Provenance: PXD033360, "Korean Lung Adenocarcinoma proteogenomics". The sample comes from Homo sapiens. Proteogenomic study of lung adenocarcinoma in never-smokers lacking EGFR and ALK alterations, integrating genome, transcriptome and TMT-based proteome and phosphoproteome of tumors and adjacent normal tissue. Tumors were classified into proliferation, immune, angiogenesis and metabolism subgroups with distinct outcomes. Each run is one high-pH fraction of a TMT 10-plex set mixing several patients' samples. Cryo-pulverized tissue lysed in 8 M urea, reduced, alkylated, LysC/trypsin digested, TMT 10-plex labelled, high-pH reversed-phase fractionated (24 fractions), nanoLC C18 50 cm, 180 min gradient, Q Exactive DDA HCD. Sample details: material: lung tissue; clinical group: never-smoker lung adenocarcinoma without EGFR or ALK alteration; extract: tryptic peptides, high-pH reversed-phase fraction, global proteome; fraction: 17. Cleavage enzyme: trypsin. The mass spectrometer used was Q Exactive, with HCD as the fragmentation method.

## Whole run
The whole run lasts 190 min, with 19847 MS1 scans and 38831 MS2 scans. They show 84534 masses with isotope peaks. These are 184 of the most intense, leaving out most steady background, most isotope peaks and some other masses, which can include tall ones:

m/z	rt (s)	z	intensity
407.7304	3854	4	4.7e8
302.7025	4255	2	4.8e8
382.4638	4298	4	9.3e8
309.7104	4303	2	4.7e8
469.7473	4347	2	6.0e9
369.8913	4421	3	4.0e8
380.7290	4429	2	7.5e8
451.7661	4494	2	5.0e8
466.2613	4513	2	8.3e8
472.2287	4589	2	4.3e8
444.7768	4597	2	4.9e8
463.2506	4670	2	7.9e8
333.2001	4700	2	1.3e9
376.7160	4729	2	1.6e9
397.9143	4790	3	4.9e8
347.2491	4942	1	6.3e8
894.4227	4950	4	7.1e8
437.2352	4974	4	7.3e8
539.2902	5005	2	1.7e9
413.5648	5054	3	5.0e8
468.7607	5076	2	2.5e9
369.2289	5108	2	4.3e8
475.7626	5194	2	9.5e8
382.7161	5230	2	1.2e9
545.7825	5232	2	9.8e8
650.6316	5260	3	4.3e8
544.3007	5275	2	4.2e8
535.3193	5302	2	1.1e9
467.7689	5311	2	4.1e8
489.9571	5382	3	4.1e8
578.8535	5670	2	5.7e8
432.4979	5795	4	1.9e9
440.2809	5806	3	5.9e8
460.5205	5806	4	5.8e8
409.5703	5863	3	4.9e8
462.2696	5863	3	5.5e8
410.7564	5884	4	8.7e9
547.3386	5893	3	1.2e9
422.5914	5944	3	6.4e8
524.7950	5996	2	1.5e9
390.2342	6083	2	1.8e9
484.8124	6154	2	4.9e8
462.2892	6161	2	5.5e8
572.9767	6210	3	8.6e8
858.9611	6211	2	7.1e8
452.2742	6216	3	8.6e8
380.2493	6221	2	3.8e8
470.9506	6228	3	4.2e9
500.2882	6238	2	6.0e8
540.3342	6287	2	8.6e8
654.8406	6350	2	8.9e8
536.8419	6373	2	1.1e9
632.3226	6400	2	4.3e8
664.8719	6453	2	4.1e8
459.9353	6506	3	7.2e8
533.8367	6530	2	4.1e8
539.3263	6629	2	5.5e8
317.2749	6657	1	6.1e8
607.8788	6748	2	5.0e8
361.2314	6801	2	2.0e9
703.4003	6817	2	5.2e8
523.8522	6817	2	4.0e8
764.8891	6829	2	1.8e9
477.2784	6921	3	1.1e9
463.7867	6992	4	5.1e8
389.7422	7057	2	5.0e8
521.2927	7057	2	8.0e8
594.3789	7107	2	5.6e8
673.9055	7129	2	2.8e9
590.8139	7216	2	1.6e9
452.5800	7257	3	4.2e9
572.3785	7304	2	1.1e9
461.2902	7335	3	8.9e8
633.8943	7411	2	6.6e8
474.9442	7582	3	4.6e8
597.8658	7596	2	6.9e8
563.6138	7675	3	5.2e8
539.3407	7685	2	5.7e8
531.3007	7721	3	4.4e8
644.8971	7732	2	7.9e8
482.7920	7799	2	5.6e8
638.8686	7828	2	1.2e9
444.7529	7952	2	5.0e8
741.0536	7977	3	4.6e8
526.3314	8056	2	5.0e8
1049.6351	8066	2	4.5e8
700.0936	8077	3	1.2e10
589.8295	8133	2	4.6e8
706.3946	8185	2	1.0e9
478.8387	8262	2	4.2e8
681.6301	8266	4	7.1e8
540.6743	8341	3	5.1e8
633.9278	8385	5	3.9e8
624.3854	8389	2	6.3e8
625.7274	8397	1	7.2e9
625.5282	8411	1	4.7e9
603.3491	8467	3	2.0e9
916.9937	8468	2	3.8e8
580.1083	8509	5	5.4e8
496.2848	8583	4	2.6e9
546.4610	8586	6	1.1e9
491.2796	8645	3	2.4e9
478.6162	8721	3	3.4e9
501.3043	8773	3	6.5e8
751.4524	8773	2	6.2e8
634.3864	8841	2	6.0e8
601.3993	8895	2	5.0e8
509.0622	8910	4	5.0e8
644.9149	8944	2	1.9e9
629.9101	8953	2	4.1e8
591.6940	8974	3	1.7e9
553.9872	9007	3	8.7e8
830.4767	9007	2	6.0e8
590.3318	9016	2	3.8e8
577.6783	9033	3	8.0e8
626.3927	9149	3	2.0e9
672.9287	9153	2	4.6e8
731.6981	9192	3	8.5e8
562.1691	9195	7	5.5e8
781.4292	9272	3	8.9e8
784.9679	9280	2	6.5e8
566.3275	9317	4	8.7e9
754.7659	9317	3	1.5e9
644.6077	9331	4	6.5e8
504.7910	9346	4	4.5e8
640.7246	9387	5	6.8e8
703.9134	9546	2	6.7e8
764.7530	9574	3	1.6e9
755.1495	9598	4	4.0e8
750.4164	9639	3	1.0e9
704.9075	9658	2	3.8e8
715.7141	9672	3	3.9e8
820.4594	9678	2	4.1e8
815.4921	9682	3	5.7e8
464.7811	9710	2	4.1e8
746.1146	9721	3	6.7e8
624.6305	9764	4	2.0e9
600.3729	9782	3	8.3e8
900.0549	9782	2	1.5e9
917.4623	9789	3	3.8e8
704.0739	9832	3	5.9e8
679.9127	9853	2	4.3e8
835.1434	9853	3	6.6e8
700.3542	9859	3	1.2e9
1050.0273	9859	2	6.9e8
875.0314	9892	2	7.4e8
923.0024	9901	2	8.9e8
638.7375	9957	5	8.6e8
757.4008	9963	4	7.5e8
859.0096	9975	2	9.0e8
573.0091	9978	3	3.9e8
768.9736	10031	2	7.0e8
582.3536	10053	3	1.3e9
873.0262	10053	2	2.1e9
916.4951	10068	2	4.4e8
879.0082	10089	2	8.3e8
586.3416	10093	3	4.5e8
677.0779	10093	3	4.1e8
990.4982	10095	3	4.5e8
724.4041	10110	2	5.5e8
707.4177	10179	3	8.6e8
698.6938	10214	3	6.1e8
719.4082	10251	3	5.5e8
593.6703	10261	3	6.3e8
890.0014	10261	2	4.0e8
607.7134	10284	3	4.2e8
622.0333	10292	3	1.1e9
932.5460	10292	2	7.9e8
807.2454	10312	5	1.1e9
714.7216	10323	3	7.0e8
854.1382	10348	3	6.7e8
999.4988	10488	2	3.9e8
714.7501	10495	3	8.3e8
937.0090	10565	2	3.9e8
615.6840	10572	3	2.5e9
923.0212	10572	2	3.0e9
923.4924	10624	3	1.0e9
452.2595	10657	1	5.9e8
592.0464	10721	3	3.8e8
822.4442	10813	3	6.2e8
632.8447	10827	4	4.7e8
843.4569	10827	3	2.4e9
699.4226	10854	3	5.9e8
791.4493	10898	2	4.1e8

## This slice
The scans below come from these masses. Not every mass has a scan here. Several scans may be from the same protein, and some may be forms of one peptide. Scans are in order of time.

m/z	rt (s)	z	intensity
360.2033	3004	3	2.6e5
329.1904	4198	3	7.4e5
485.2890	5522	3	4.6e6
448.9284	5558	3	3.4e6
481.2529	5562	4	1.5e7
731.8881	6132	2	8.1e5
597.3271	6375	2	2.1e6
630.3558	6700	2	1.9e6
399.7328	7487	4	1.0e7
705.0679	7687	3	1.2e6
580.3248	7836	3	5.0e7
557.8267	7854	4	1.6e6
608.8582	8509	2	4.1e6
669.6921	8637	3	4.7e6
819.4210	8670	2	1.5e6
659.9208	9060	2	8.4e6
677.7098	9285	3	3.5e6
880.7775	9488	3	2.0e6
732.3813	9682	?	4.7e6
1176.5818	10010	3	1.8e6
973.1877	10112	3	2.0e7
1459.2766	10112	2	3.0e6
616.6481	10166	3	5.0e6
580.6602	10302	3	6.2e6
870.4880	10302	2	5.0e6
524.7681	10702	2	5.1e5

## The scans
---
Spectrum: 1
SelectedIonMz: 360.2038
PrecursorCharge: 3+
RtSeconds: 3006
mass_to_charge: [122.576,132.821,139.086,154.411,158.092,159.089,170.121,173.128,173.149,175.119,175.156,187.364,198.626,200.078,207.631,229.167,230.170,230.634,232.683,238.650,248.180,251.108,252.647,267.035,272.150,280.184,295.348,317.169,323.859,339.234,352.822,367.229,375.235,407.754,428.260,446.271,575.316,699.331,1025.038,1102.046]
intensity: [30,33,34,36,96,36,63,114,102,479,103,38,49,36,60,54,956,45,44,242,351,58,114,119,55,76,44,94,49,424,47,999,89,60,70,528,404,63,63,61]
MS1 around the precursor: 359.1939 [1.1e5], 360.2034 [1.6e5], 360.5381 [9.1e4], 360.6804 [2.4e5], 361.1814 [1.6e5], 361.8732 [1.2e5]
Top hit: [TMT6plex]-HHEASIR
Match confidence: 95%
Interpreted peaks:
158.09: y1-NH3
175.12: y1
230.17: cleaved tag
252.65: b2++
317.17: b3++
339.23: a1
367.23: b1
375.24: y3
428.26: y4-H2O
446.27: y4
575.32: y5

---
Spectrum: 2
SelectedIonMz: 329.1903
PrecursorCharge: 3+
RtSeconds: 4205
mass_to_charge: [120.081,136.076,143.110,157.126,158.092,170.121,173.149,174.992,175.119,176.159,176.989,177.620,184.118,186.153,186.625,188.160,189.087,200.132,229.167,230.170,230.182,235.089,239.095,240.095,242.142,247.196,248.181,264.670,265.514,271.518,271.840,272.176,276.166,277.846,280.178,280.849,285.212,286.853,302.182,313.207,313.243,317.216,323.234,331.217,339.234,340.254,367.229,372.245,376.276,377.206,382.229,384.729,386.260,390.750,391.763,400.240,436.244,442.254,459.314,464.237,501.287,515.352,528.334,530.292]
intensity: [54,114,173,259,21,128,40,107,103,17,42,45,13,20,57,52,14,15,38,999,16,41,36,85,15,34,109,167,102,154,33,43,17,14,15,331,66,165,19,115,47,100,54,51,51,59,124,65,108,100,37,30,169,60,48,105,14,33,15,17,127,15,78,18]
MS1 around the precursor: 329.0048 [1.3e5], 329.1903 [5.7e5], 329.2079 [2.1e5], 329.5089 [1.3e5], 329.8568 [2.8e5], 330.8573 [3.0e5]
Top hit: no peptide assigned

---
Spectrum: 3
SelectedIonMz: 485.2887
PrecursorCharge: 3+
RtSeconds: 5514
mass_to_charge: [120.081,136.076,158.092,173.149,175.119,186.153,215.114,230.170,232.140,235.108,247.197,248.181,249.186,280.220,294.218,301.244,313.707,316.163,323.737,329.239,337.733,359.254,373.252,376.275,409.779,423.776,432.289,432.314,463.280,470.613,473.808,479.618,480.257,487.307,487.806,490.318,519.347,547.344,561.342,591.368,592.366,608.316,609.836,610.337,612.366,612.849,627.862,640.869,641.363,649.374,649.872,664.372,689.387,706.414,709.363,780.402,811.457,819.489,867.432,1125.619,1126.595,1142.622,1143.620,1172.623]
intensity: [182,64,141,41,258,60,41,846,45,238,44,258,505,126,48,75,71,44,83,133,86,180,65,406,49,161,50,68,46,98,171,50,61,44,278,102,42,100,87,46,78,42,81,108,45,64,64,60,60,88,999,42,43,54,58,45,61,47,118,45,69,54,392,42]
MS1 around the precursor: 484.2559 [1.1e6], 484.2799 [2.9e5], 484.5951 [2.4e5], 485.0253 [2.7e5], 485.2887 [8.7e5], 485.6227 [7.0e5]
Top hit: [TMT6plex]-K[TMT6plex]SATQFTGR
Match confidence: 99%
Interpreted peaks:
120.08: immonium F
158.09: y1-NH3
175.12: y1
215.11: y2-NH3
230.17: cleaved tag
232.14: y2
294.22: b1++
316.16: y3-NH3
337.73: b2++
373.25: b3++
423.78: b4++
479.62: prec-NH3+++
480.26: y4
487.81: b5++
561.34: b6++
608.32: y5
709.36: y6
780.40: y7
867.43: y8

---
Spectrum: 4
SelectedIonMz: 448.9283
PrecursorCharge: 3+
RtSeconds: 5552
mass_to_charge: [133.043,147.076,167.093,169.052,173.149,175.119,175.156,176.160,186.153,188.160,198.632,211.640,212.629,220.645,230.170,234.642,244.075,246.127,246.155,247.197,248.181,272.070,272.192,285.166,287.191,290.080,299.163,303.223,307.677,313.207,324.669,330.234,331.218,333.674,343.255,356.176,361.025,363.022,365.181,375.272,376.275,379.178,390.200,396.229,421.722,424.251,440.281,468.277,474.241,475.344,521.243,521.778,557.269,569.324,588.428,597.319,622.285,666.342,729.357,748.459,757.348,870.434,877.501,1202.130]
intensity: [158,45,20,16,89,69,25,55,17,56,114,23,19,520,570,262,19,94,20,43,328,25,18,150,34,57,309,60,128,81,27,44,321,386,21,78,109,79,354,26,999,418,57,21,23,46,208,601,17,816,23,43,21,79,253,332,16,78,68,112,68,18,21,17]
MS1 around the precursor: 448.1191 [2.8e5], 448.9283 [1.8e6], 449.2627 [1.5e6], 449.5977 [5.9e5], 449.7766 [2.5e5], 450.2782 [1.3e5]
Top hit: [TMT6plex]-THEC[Carbamidomethyl]LVK[TMT6plex]
Match confidence: 99%
Interpreted peaks:
133.04: immonium C(cam)
230.17: cleaved tag
234.64: b2++
272.07: internal-EC[Carbamidomethyl]-H2O
290.08: internal-EC[Carbamidomethyl]
299.16: b3++
303.22: a1
331.22: b1
376.28: y1
379.18: b4++
440.28: a2
468.28: b2
475.34: y2
569.32: a3
588.43: y3
597.32: b3
729.36: a4
748.46: y4
757.35: b4
870.43: b5
877.50: y5

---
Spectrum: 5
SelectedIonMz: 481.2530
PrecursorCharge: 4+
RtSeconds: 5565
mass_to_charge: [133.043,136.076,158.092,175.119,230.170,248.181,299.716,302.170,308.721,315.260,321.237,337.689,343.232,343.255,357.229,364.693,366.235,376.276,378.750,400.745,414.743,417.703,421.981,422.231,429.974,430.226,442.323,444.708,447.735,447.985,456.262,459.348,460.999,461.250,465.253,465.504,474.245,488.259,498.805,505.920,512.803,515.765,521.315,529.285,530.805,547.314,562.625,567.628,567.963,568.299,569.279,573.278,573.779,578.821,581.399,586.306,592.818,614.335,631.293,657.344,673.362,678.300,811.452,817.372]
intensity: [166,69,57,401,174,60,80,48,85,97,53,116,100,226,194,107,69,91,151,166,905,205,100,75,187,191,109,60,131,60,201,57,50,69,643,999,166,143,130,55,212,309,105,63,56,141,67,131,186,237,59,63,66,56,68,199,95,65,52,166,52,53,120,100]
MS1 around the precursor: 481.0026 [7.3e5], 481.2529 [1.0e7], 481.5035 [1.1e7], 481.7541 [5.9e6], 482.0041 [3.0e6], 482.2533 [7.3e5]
Top hit: [TMT6plex]-IVRDDM[Oxidation]LC[Carbamidomethyl]AGNTRR
Match confidence: 99%
Interpreted peaks:
133.04: immonium C(cam)
158.09: y1-NH3
175.12: y1
230.17: cleaved tag
299.72: b3++
302.17: y5++
315.26: a1
337.69: y6++
343.26: b1
357.23: b4++
414.74: b5++
417.70: y7++
442.32: b2
465.25: prec-CH4SO++++
465.50: prec-CH4SO++++ iso1
474.25: y8++
488.26: b6++
529.29: y4-NH3
581.40: b3-NH3
586.31: y5-NH3
657.34: y6-NH3
811.45: b5-NH3
817.37: y7-NH3

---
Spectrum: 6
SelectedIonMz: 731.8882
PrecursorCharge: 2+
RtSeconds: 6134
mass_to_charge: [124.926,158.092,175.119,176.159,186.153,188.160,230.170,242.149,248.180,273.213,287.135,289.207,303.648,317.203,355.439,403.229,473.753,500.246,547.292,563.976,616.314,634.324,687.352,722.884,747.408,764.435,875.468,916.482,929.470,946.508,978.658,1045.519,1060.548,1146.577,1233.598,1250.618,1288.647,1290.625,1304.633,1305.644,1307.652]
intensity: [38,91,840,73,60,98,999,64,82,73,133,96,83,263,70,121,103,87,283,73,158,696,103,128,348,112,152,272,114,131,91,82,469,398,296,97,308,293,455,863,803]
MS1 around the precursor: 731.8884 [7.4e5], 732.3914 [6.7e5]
Top hit: [TMT6plex]-STESLQANVQ[Deamidated]R
Match confidence: 99%
Interpreted peaks:
158.09: y1-NH3
175.12: y1
230.17: cleaved tag
242.15: internal-LQ
287.14: y2-NH3
289.21: a1
317.20: b1
403.23: y3
500.25: y4-NH3
547.29: b3
616.31: b4-H2O
634.32: b4
722.88: prec-H2O++
747.41: b5
875.47: b6
916.48: y8
929.47: b7-NH3
946.51: b7
1045.52: y9
1060.55: b8
1146.58: y10
1288.65: b10

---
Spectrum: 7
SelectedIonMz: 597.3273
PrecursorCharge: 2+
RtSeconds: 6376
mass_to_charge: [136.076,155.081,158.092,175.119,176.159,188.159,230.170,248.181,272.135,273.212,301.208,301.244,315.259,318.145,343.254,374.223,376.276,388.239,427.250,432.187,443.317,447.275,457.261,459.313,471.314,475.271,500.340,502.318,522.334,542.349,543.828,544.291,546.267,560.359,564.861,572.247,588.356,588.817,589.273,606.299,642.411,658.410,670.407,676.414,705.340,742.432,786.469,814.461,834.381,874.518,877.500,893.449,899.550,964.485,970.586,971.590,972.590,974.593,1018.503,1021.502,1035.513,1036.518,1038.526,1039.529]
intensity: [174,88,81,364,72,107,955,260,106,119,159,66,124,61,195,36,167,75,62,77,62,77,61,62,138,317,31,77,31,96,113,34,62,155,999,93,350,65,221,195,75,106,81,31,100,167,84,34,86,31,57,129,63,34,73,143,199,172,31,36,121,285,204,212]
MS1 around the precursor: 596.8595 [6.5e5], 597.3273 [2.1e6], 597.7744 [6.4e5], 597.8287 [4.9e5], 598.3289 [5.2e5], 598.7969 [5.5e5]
Top hit: [TMT6plex]-ASSIPGYNR
Match confidence: 98%
Interpreted peaks:
136.08: immonium Y
158.09: y1-NH3
175.12: y1
230.17: cleaved tag
272.14: y2-NH3
273.21: a1
301.21: b1
318.15: internal-PGY
388.24: b2
432.19: internal-PGYN
447.28: a3
457.26: b3-H2O
475.27: b3
560.36: a4
588.36: b4
588.82: prec-NH3++
589.27: y5-NH3
606.30: y5
742.43: b6
893.45: y8

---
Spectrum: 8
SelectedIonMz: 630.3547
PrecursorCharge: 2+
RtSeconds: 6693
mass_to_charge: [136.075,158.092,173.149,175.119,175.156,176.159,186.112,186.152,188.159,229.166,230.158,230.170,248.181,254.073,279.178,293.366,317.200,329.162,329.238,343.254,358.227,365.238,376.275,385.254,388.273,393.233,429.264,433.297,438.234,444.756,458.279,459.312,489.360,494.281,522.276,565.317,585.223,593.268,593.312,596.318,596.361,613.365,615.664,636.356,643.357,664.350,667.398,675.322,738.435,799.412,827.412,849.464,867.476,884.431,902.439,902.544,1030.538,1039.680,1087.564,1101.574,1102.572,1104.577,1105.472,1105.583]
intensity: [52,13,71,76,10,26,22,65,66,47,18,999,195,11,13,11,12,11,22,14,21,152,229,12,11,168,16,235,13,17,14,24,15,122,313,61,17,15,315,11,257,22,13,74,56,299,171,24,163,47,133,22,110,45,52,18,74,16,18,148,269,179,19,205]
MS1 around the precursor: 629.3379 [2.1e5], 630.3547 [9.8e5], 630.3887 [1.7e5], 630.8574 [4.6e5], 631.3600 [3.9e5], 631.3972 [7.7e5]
Top hit: [TMT6plex]-YEAAYGK[TMT6plex]
Match confidence: 99%
Interpreted peaks:
136.08: immonium Y
230.17: cleaved tag
365.24: a1
376.28: y1
393.23: b1
433.30: y2
494.28: a2
522.28: b2
565.32: a3
593.31: b3
596.36: y3
636.36: a4
664.35: b4
667.40: y4
738.44: y5
799.41: a5
827.41: b5
849.46: y6-H2O
867.48: y6
884.43: b6

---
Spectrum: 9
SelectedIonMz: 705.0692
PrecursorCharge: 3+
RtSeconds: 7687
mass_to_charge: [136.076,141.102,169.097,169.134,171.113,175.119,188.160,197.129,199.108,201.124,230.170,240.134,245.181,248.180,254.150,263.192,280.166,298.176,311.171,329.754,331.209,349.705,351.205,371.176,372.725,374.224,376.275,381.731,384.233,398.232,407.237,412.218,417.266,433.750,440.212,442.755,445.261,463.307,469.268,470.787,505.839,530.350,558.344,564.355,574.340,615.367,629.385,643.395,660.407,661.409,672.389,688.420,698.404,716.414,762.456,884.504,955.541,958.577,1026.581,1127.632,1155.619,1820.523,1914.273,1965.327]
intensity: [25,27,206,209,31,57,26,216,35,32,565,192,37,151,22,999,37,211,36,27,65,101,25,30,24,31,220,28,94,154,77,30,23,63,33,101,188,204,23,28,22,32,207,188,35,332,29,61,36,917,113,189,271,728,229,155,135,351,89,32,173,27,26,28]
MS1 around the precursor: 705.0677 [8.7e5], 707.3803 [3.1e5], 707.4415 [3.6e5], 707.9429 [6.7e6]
Top hit: [TMT6plex]-GSALGTPAAAEPVTPTSK[TMT6plex]
Match confidence: 99%
Interpreted peaks:
141.10: internal-PA-CO
169.10: internal-PA
169.13: internal-PV-CO
171.11: internal-LG
197.13: internal-PV
199.11: internal-TP
201.12: internal-VT
230.17: cleaved tag
240.13: internal-PAA
280.17: internal-PVT-H2O
298.18: internal-PVT
311.17: internal-PAAA
331.21: y4++
372.73: y5-H2O++
374.22: b2
376.28: y1
381.73: y5++
417.27: a3
440.21: internal-PAAAE
445.26: b3
463.31: y2
470.79: y7-H2O++
530.35: a4
558.34: b4
564.36: y3
615.37: b5
643.40: y4-H2O
661.41: y4
688.42: a6
698.40: b6-H2O
716.41: b6
762.46: y5
884.50: b8
955.54: b9
958.58: y7
1026.58: b10
1127.63: a11
1155.62: b11

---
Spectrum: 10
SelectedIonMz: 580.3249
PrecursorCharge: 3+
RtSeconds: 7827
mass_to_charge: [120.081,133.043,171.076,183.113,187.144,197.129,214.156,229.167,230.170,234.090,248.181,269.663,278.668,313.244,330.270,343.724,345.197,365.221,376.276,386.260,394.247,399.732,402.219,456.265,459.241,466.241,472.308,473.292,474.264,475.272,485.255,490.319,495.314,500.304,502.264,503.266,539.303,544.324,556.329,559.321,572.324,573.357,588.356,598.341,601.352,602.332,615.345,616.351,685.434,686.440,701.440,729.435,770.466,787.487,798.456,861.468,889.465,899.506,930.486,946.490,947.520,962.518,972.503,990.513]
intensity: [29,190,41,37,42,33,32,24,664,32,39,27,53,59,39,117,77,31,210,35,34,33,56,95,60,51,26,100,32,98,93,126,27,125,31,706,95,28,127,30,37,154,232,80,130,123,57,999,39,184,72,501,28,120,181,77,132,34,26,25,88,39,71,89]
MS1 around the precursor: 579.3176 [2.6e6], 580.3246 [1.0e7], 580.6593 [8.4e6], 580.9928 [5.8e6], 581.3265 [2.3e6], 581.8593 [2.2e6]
Top hit: unassigned

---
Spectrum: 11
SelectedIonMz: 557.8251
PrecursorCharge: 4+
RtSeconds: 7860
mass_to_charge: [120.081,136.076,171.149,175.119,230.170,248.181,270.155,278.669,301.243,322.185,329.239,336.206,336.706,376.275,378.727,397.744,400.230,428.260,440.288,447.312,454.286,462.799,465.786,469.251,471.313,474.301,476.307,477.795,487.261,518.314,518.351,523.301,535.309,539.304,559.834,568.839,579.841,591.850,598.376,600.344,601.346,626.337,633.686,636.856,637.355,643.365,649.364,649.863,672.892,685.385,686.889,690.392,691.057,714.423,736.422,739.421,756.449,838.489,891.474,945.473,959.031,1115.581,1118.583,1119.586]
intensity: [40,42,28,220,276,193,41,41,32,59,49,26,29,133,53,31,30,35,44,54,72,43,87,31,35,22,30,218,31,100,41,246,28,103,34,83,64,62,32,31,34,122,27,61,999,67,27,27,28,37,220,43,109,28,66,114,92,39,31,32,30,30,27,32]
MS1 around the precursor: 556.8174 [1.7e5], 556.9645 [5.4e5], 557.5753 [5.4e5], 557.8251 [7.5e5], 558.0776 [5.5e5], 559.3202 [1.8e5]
Top hit: [TMT6plex]-VK[TMT6plex]EDDLDVVLSPQRR with an M+1 precursor
Match confidence: 99%
Interpreted peaks:
175.12: y1
230.17: cleaved tag
270.16: y4-NH3++
278.67: y4++
301.24: a1
322.19: y5++
329.24: b1
378.73: y6++
428.26: y7++
465.79: b4++
469.25: internal-SPQR
477.80: y8++
523.30: b5++
535.31: y9++
539.30: y4-NH3
579.84: b6++
591.85: y10++
626.34: y5-NH3
633.69: y14+++
637.36: b7++
643.37: y5
649.36: y11++
649.86: y11++ iso1
686.89: b8++
736.42: b9++
739.42: y6-NH3
756.45: y6
838.49: y7-NH3

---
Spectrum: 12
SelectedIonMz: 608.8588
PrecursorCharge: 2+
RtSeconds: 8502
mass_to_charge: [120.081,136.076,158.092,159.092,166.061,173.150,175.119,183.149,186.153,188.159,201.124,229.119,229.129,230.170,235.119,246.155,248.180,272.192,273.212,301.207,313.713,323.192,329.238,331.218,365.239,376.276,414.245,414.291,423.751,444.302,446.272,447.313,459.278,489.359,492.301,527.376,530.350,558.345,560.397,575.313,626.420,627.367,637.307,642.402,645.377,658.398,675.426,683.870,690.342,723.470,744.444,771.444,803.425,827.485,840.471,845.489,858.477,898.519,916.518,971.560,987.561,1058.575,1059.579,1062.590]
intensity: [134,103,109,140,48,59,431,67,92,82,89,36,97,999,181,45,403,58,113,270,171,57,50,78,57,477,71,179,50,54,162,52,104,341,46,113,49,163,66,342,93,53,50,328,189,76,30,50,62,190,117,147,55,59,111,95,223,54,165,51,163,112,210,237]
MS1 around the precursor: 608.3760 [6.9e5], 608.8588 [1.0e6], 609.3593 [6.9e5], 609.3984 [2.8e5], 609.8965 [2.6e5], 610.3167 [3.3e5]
Top hit: [TMT6plex]-ALLDESLAR
Match confidence: 99%
Interpreted peaks:
158.09: y1-NH3
175.12: y1
229.13: y2-NH3
230.17: cleaved tag
246.16: y2
273.21: a1
301.21: b1
414.29: b2
446.27: y4
527.38: b3
575.31: y5
642.40: b4
690.34: y6
771.44: b5
803.43: y7
840.47: b6-H2O
858.48: b6
916.52: y8
971.56: b7

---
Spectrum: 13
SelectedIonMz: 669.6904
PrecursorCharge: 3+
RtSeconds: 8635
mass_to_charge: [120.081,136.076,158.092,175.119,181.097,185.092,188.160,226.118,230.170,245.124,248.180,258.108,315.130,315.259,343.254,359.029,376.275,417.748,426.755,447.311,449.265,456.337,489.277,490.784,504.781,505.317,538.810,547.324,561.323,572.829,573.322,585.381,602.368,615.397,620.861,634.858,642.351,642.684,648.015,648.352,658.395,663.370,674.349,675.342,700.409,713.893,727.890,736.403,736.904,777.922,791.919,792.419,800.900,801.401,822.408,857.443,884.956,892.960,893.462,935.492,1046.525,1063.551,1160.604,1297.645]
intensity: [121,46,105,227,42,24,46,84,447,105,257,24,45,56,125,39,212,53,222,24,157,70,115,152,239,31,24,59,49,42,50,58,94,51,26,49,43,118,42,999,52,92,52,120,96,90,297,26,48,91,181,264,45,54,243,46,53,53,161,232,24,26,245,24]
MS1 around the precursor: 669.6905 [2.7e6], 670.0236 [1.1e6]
Top hit: [TMT6plex]-LLEDM[Oxidation]PQIFGEQVSR
Match confidence: 90%
Interpreted peaks:
120.08: immonium F
158.09: y1-NH3
175.12: y1
230.17: cleaved tag
245.12: y2-NH3
315.13: internal-GEQ
315.26: a1
343.25: b1
456.34: b2
489.28: y4
585.38: b3
648.35: prec-CH4SO+++
675.34: y6
700.41: b4
822.41: y7
935.49: y8
1046.53: y9-NH3
1063.55: y9
1160.60: y10

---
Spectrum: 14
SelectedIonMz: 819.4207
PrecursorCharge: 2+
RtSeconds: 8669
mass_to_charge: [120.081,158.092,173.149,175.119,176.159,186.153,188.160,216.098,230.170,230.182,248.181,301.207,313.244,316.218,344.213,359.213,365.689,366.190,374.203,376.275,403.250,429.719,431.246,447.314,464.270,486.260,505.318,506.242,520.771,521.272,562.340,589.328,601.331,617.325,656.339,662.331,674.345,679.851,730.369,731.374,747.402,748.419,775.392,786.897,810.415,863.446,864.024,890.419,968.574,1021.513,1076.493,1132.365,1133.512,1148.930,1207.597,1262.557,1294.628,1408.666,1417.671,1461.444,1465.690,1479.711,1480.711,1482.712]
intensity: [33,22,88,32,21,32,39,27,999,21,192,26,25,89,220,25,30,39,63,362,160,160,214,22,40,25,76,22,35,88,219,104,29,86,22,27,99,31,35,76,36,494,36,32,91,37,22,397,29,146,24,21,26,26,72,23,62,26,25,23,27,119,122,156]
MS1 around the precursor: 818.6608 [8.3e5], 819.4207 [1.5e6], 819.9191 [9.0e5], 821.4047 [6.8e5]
Top hit: [TMT6plex]-NSWGTDWGEK[TMT6plex]
Match confidence: 99%
Interpreted peaks:
230.17: cleaved tag
316.22: a1
344.21: b1
376.28: y1
403.25: a2
431.25: b2
505.32: y2
562.34: y3
589.33: a3
617.33: b3
656.34: b4-H2O
674.35: b4
747.40: a5
748.42: y4
775.39: b5
810.42: prec-H2O++
863.45: y5
890.42: b6
1021.51: y7
1076.49: b7
1133.51: b8
1207.60: y8
1262.56: b9
1294.63: y9

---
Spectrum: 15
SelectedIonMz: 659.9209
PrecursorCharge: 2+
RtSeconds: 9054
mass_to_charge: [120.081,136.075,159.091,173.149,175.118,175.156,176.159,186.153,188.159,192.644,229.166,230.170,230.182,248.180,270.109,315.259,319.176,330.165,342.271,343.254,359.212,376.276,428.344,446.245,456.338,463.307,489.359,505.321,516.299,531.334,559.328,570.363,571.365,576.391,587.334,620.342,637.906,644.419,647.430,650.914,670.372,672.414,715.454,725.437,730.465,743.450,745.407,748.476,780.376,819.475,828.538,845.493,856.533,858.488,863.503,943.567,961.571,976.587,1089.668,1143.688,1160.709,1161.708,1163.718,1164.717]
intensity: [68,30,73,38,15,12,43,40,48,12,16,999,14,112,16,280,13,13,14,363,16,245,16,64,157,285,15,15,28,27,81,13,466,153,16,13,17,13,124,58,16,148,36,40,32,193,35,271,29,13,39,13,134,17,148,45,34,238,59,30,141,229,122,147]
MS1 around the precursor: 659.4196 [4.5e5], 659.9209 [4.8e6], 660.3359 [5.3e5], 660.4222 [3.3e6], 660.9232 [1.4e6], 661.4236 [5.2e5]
Top hit: [TMT6plex]-ILDTALSK[TMT6plex]
Match confidence: 99%
Interpreted peaks:
230.17: cleaved tag
315.26: a1
330.17: internal-LDT
343.25: b1
376.28: y1
428.34: a2
456.34: b2
463.31: y2
571.37: b3
576.39: y3
644.42: a4
647.43: y4
650.91: prec-H2O++
672.41: b4
715.45: a5
725.44: b5-H2O
730.47: y5-H2O
743.45: b5
748.48: y5
828.54: a6
845.49: y6-H2O
856.53: b6
863.50: y6
943.57: b7
976.59: y7
Probably co-isolated: [TMT6plex]-ESIWLPFM[Oxidation]ETELHC[Carbamidomethyl]DEK[TMT6plex]/4 at m/z 660.33, with b2 446.25, y2 505.32, b3 559.33, y3 620.34, b4 745.41, y4 780.38, b5 858.49

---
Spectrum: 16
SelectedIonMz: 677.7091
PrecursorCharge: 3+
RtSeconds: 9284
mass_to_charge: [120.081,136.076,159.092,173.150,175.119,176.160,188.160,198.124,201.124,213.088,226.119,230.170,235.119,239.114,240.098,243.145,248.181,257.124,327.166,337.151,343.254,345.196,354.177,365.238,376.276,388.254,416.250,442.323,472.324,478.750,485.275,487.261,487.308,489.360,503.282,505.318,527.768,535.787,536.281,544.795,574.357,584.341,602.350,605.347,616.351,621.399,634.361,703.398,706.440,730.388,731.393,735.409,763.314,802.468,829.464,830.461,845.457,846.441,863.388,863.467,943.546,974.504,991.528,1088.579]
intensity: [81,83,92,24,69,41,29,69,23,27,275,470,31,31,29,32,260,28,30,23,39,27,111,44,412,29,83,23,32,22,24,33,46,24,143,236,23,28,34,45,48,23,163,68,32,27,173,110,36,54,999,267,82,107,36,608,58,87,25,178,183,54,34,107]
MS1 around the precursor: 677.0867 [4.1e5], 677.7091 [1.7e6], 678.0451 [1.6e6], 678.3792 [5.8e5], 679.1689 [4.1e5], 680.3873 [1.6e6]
Top hit: [TMT6plex]-WSVEVIPQQTEEK[TMT6plex]
Match confidence: 99%
Interpreted peaks:
159.09: immonium W
198.12: internal-PQ-CO
226.12: internal-PQ
230.17: cleaved tag
257.12: internal-QQ
354.18: internal-PQQ
376.28: y1
388.25: a1
416.25: b1
485.28: b2-H2O
487.26: y6-H2O++
487.31: y2-H2O
503.28: b2
505.32: y2
535.79: y7-H2O++
536.28: y7-NH3++
544.80: y7++
574.36: a3
584.34: b3-H2O
602.35: b3
616.35: y3-H2O
634.36: y3
703.40: a4
731.39: b4
735.41: y4
802.47: a5
830.46: b5
845.46: y5-H2O
846.44: y5-NH3
863.47: y5
943.55: b6
974.50: y6-NH3
991.53: y6
1088.58: y7

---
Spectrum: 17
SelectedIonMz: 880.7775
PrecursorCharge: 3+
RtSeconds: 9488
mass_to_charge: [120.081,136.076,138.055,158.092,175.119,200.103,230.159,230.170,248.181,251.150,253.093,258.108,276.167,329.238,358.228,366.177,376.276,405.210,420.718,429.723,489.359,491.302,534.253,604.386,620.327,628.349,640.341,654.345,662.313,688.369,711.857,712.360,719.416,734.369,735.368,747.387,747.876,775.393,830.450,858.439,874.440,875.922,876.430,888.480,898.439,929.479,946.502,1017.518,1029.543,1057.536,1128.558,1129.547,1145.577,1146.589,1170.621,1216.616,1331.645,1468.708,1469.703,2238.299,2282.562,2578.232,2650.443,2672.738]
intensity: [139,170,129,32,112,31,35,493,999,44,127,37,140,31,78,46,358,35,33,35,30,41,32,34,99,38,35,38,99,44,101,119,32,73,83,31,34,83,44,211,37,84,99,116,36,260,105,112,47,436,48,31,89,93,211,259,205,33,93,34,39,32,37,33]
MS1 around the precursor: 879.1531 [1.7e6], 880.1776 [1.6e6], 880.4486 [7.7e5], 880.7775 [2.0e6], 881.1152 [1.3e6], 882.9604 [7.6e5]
Top hit: unknown

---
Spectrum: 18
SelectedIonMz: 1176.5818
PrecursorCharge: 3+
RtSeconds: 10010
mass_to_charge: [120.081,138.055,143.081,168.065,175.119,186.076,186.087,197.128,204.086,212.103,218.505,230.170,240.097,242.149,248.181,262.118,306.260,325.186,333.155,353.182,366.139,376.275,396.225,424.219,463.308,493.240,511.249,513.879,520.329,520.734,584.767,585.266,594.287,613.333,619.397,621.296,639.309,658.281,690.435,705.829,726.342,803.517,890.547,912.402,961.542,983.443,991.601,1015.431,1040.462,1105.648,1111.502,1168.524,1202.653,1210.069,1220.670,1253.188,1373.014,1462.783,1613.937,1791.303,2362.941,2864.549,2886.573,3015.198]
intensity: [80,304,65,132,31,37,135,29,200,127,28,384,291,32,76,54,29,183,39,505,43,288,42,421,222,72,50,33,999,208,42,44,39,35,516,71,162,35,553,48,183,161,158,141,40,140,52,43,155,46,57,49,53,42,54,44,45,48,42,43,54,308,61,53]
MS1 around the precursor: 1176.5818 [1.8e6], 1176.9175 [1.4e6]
Top hit: [Acetyl]-M[Oxidation]NLASQSGEAGAGQLLFANFNQDNTSLAVGSK[TMT6plex]
Match confidence: 90%
Interpreted peaks:
120.08: immonium F
186.09: internal-GAG
230.17: cleaved tag
240.10: b2-CH4SO
333.16: internal-FAN
353.18: b3-CH4SO
376.28: y1
424.22: b4-CH4SO
463.31: y2
511.25: b5-CH4SO
520.33: y3
619.40: y4
639.31: b6-CH4SO
690.44: y5
726.34: b7-CH4SO
803.52: y6
890.55: y7
912.40: b9-CH4SO
983.44: b10-CH4SO
991.60: y8
1040.46: b11-CH4SO
1105.65: y9
1111.50: b12-CH4SO
1168.52: b13-CH4SO
1202.65: y10-H2O
1220.67: y10
1462.78: y12

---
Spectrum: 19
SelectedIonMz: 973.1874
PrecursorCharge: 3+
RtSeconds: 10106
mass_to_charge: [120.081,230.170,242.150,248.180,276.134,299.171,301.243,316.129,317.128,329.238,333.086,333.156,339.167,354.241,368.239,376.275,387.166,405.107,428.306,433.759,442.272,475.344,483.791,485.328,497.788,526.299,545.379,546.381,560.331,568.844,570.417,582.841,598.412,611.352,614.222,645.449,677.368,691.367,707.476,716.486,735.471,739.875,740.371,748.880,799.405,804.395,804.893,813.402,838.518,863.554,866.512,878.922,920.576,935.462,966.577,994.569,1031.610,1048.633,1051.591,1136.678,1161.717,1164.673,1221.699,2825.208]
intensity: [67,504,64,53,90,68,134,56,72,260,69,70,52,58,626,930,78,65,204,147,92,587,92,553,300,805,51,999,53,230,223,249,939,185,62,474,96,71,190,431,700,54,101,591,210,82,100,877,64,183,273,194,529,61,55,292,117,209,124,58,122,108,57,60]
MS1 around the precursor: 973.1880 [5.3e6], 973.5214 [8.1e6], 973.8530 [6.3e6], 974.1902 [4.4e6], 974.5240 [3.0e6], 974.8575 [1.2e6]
Top hit: [TMT6plex]-VVGIHMQGLGC[Carbamidomethyl]DEMLQGFAVAVK[TMT6plex]
Match confidence: 99%
Interpreted peaks:
120.08: immonium F
230.17: cleaved tag
242.15: internal-LQ
276.13: internal-GFA
299.17: internal-QGL
301.24: a1
317.13: internal-MQG
329.24: b1
333.09: internal-GC[Carbamidomethyl]D
333.16: internal-QGF
368.24: b5++
376.28: y1
405.11: internal-C[Carbamidomethyl]DE
428.31: b2
433.76: b6++
475.34: y2
485.33: b3
497.79: b7++
526.30: b8++
546.38: y3
570.42: a4
582.84: b9++
598.41: b4
611.35: b10++
645.45: y4
691.37: b11++
707.48: a5
716.49: y5
735.47: b5
739.88: b12-H2O++
740.37: b12-NH3++
748.88: b12++
804.40: b13-H2O++
804.89: b13-NH3++
813.40: b13++
838.52: a6
863.55: y6
866.51: b6
878.92: b14++
920.58: y7
935.46: b15++
966.58: a7
994.57: b7
1031.61: y8-NH3
1048.63: y8
1051.59: b8
1136.68: a9
1161.72: y9
1164.67: b9
1221.70: b10

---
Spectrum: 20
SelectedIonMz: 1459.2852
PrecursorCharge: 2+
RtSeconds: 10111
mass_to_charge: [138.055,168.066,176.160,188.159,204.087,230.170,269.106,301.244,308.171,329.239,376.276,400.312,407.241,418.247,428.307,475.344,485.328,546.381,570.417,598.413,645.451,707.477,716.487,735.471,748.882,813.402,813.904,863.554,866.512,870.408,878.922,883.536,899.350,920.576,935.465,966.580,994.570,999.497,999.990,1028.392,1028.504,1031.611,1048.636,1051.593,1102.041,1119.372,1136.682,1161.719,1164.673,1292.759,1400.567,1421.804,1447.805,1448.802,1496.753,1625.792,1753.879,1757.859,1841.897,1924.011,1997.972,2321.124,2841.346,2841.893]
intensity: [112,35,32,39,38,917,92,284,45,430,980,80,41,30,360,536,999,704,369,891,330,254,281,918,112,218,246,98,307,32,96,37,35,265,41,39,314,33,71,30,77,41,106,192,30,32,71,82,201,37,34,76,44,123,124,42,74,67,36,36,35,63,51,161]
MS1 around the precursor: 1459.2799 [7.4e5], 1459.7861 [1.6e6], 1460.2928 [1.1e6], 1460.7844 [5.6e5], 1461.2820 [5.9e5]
Same neutral mass as scan 19, in a different charge state and at about the same time. Shared peaks include that scan's y2, y3, y4, y5, y6, y7, y8 and y9.
Top hit: [TMT6plex]-VVGIHMQGLGC[Carbamidomethyl]DEMLQGFAVAVK[TMT6plex]
Match confidence: 99%
Interpreted peaks:
230.17: cleaved tag
269.11: internal-HM
301.24: a1
308.17: internal-GIH
329.24: b1
376.28: y1
400.31: a2
407.24: internal-VGIH
428.31: b2
475.34: y2
485.33: b3
546.38: y3
570.42: a4
598.41: b4
645.45: y4
707.48: a5
716.49: y5
735.47: b5
748.88: b12++
813.40: b13++
813.90: b13++ iso1
863.55: y6
866.51: b6
870.41: b14-NH3++
878.92: b14++
920.58: y7
935.47: b15++
966.58: a7
994.57: b7
999.50: b16++
999.99: b16++ iso1
1031.61: y8-NH3
1048.64: y8
1051.59: b8
1136.68: a9
1161.72: y9
1164.67: b9
1292.76: y10
1421.80: y11
1496.75: b12
1625.79: b13
1753.88: y14
1997.97: b16

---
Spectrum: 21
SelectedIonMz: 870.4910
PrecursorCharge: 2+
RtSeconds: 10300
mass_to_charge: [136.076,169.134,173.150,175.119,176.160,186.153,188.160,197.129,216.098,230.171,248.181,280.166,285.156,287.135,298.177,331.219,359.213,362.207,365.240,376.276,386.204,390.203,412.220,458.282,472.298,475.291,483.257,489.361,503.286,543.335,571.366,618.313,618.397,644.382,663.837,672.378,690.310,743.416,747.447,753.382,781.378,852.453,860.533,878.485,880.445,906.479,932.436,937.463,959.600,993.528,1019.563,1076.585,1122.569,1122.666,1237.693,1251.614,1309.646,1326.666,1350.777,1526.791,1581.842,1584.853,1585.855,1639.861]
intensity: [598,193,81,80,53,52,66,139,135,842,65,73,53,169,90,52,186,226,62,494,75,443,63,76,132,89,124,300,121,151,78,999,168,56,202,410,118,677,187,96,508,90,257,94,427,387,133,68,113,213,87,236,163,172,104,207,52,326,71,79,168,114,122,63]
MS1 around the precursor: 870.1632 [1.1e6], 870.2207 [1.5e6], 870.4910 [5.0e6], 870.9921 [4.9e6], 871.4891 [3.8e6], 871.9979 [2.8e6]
Top hit: [TMT6plex]-C[Carbamidomethyl]LDYVLEELK[TMT6plex]
Match confidence: 90%
Interpreted peaks:
136.08: immonium Y
230.17: cleaved tag
362.21: a1
376.28: y1
390.20: b1
475.29: a2
489.36: y2
503.29: b2
618.31: b3
747.45: y4
753.38: a4
781.38: b4
852.45: a5
860.53: y5
880.45: b5
959.60: y6
993.53: b6
1122.57: b7
1122.67: y7
1237.69: y8
1251.61: b8
1350.78: y9

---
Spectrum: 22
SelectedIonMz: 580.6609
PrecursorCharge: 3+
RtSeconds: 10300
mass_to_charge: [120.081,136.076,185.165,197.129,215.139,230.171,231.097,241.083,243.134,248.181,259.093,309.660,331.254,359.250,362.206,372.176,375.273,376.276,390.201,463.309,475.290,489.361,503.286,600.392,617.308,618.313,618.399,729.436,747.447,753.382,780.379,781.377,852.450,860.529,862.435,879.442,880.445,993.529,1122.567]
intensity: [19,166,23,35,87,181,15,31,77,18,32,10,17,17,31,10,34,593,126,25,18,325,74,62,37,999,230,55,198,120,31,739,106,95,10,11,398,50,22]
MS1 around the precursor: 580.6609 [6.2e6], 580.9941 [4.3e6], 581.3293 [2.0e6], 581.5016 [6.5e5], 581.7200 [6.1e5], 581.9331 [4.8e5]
Same neutral mass as scan 21, in a different charge state and at about the same time. Recurring here: scan 21's b4, b5, b6, b7, y1, y2, y4 and y5.
Top hit: [TMT6plex]-C[Carbamidomethyl]LDYVLEELK[TMT6plex]
Match confidence: 99%
Interpreted peaks:
136.08: immonium Y
215.14: internal-LE-CO
230.17: cleaved tag
231.10: internal-EE-CO
241.08: internal-EE-H2O
243.13: internal-LE
259.09: internal-EE
359.25: y1-NH3
362.21: a1
372.18: internal-LEE
376.28: y1
390.20: b1
475.29: a2
489.36: y2
503.29: b2
600.39: y3-H2O
618.31: b3
618.40: y3
729.44: y4-H2O
747.45: y4
753.38: a4
781.38: b4
852.45: a5
860.53: y5
862.44: b5-H2O
880.45: b5
993.53: b6
1122.57: b7

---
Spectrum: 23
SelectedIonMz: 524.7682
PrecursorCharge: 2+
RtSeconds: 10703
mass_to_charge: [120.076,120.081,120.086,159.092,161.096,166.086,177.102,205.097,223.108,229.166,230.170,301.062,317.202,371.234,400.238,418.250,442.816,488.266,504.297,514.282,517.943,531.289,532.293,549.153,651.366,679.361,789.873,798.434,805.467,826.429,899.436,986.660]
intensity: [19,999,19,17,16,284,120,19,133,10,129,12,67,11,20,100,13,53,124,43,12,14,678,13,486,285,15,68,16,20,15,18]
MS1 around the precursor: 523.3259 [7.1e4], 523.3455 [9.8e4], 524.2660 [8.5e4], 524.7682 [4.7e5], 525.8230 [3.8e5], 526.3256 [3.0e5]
Top hit: [TMT6plex]-STNFFGF
Match confidence: 99%
Interpreted peaks:
120.08: immonium F
166.09: y1
205.10: y2-H2O
223.11: y2
230.17: cleaved tag
317.20: b1
400.24: b2-H2O
418.25: b2
504.30: a3
514.28: b3-H2O
532.29: b3
651.37: a4
679.36: b4
798.43: a5
826.43: b5

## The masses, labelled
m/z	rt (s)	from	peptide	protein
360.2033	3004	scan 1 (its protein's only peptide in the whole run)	[TMT6plex]-HHEASIR	NUP210 (rests on one peptide)
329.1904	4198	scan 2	no label	-
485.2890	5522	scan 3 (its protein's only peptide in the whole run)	[TMT6plex]-K[TMT6plex]SATQFTGR	NAXE (rests on one peptide)
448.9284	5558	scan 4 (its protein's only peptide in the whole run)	[TMT6plex]-THEC[Carbamidomethyl]LVK[TMT6plex]	PLEKHA2 (rests on one peptide)
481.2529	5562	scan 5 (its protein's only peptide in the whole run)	[TMT6plex]-IVRDDM[Oxidation]LC[Carbamidomethyl]AGNTRR	TPSB2 (or a close relative) (rests on one peptide)
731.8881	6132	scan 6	[TMT6plex]-STESLQANVQ[Deamidated]R	RPL13
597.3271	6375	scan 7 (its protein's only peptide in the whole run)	[TMT6plex]-ASSIPGYNR	XPO4 (rests on one peptide)
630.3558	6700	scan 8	[TMT6plex]-YEAAYGK[TMT6plex]	HADHA
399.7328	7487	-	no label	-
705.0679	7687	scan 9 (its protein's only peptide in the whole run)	[TMT6plex]-GSALGTPAAAEPVTPTSK[TMT6plex]	ABL1 (rests on one peptide)
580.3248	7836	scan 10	no label	-
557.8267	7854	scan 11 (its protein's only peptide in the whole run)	[TMT6plex]-VK[TMT6plex]EDDLDVVLSPQRR with an M+1 precursor	EIF4ENIF1 (rests on one peptide)
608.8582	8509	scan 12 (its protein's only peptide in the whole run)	[TMT6plex]-ALLDESLAR	INTS12 (rests on one peptide)
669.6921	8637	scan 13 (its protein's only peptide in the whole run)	[TMT6plex]-LLEDM[Oxidation]PQIFGEQVSR	KCTD14 (rests on one peptide)
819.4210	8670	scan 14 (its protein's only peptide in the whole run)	[TMT6plex]-NSWGTDWGEK[TMT6plex]	CTSF (rests on one peptide)
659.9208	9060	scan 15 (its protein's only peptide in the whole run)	[TMT6plex]-ILDTALSK[TMT6plex]	HMBS (rests on one peptide)
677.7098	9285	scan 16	[TMT6plex]-WSVEVIPQQTEEK[TMT6plex]	DGKA
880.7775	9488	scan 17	no label	-
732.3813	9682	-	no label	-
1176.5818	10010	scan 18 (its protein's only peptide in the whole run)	[Acetyl]-M[Oxidation]NLASQSGEAGAGQLLFANFNQDNTSLAVGSK[TMT6plex]	WIPI2 (rests on one peptide)
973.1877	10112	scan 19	[TMT6plex]-VVGIHMQGLGC[Carbamidomethyl]DEMLQGFAVAVK[TMT6plex]	GSR
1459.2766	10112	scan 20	[TMT6plex]-VVGIHMQGLGC[Carbamidomethyl]DEMLQGFAVAVK[TMT6plex]	GSR
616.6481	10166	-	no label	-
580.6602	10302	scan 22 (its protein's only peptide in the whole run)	[TMT6plex]-C[Carbamidomethyl]LDYVLEELK[TMT6plex]	PRODH (rests on one peptide)
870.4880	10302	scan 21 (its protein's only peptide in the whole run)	[TMT6plex]-C[Carbamidomethyl]LDYVLEELK[TMT6plex]	PRODH (rests on one peptide)
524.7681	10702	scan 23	[TMT6plex]-STNFFGF	DGKA

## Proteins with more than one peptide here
- Scans 16 and 23: 2 peptides of Diacylglycerol kinase alpha (DGKA, P23743). These scans cover residues 500-512 and 727-733 of its 735 residues.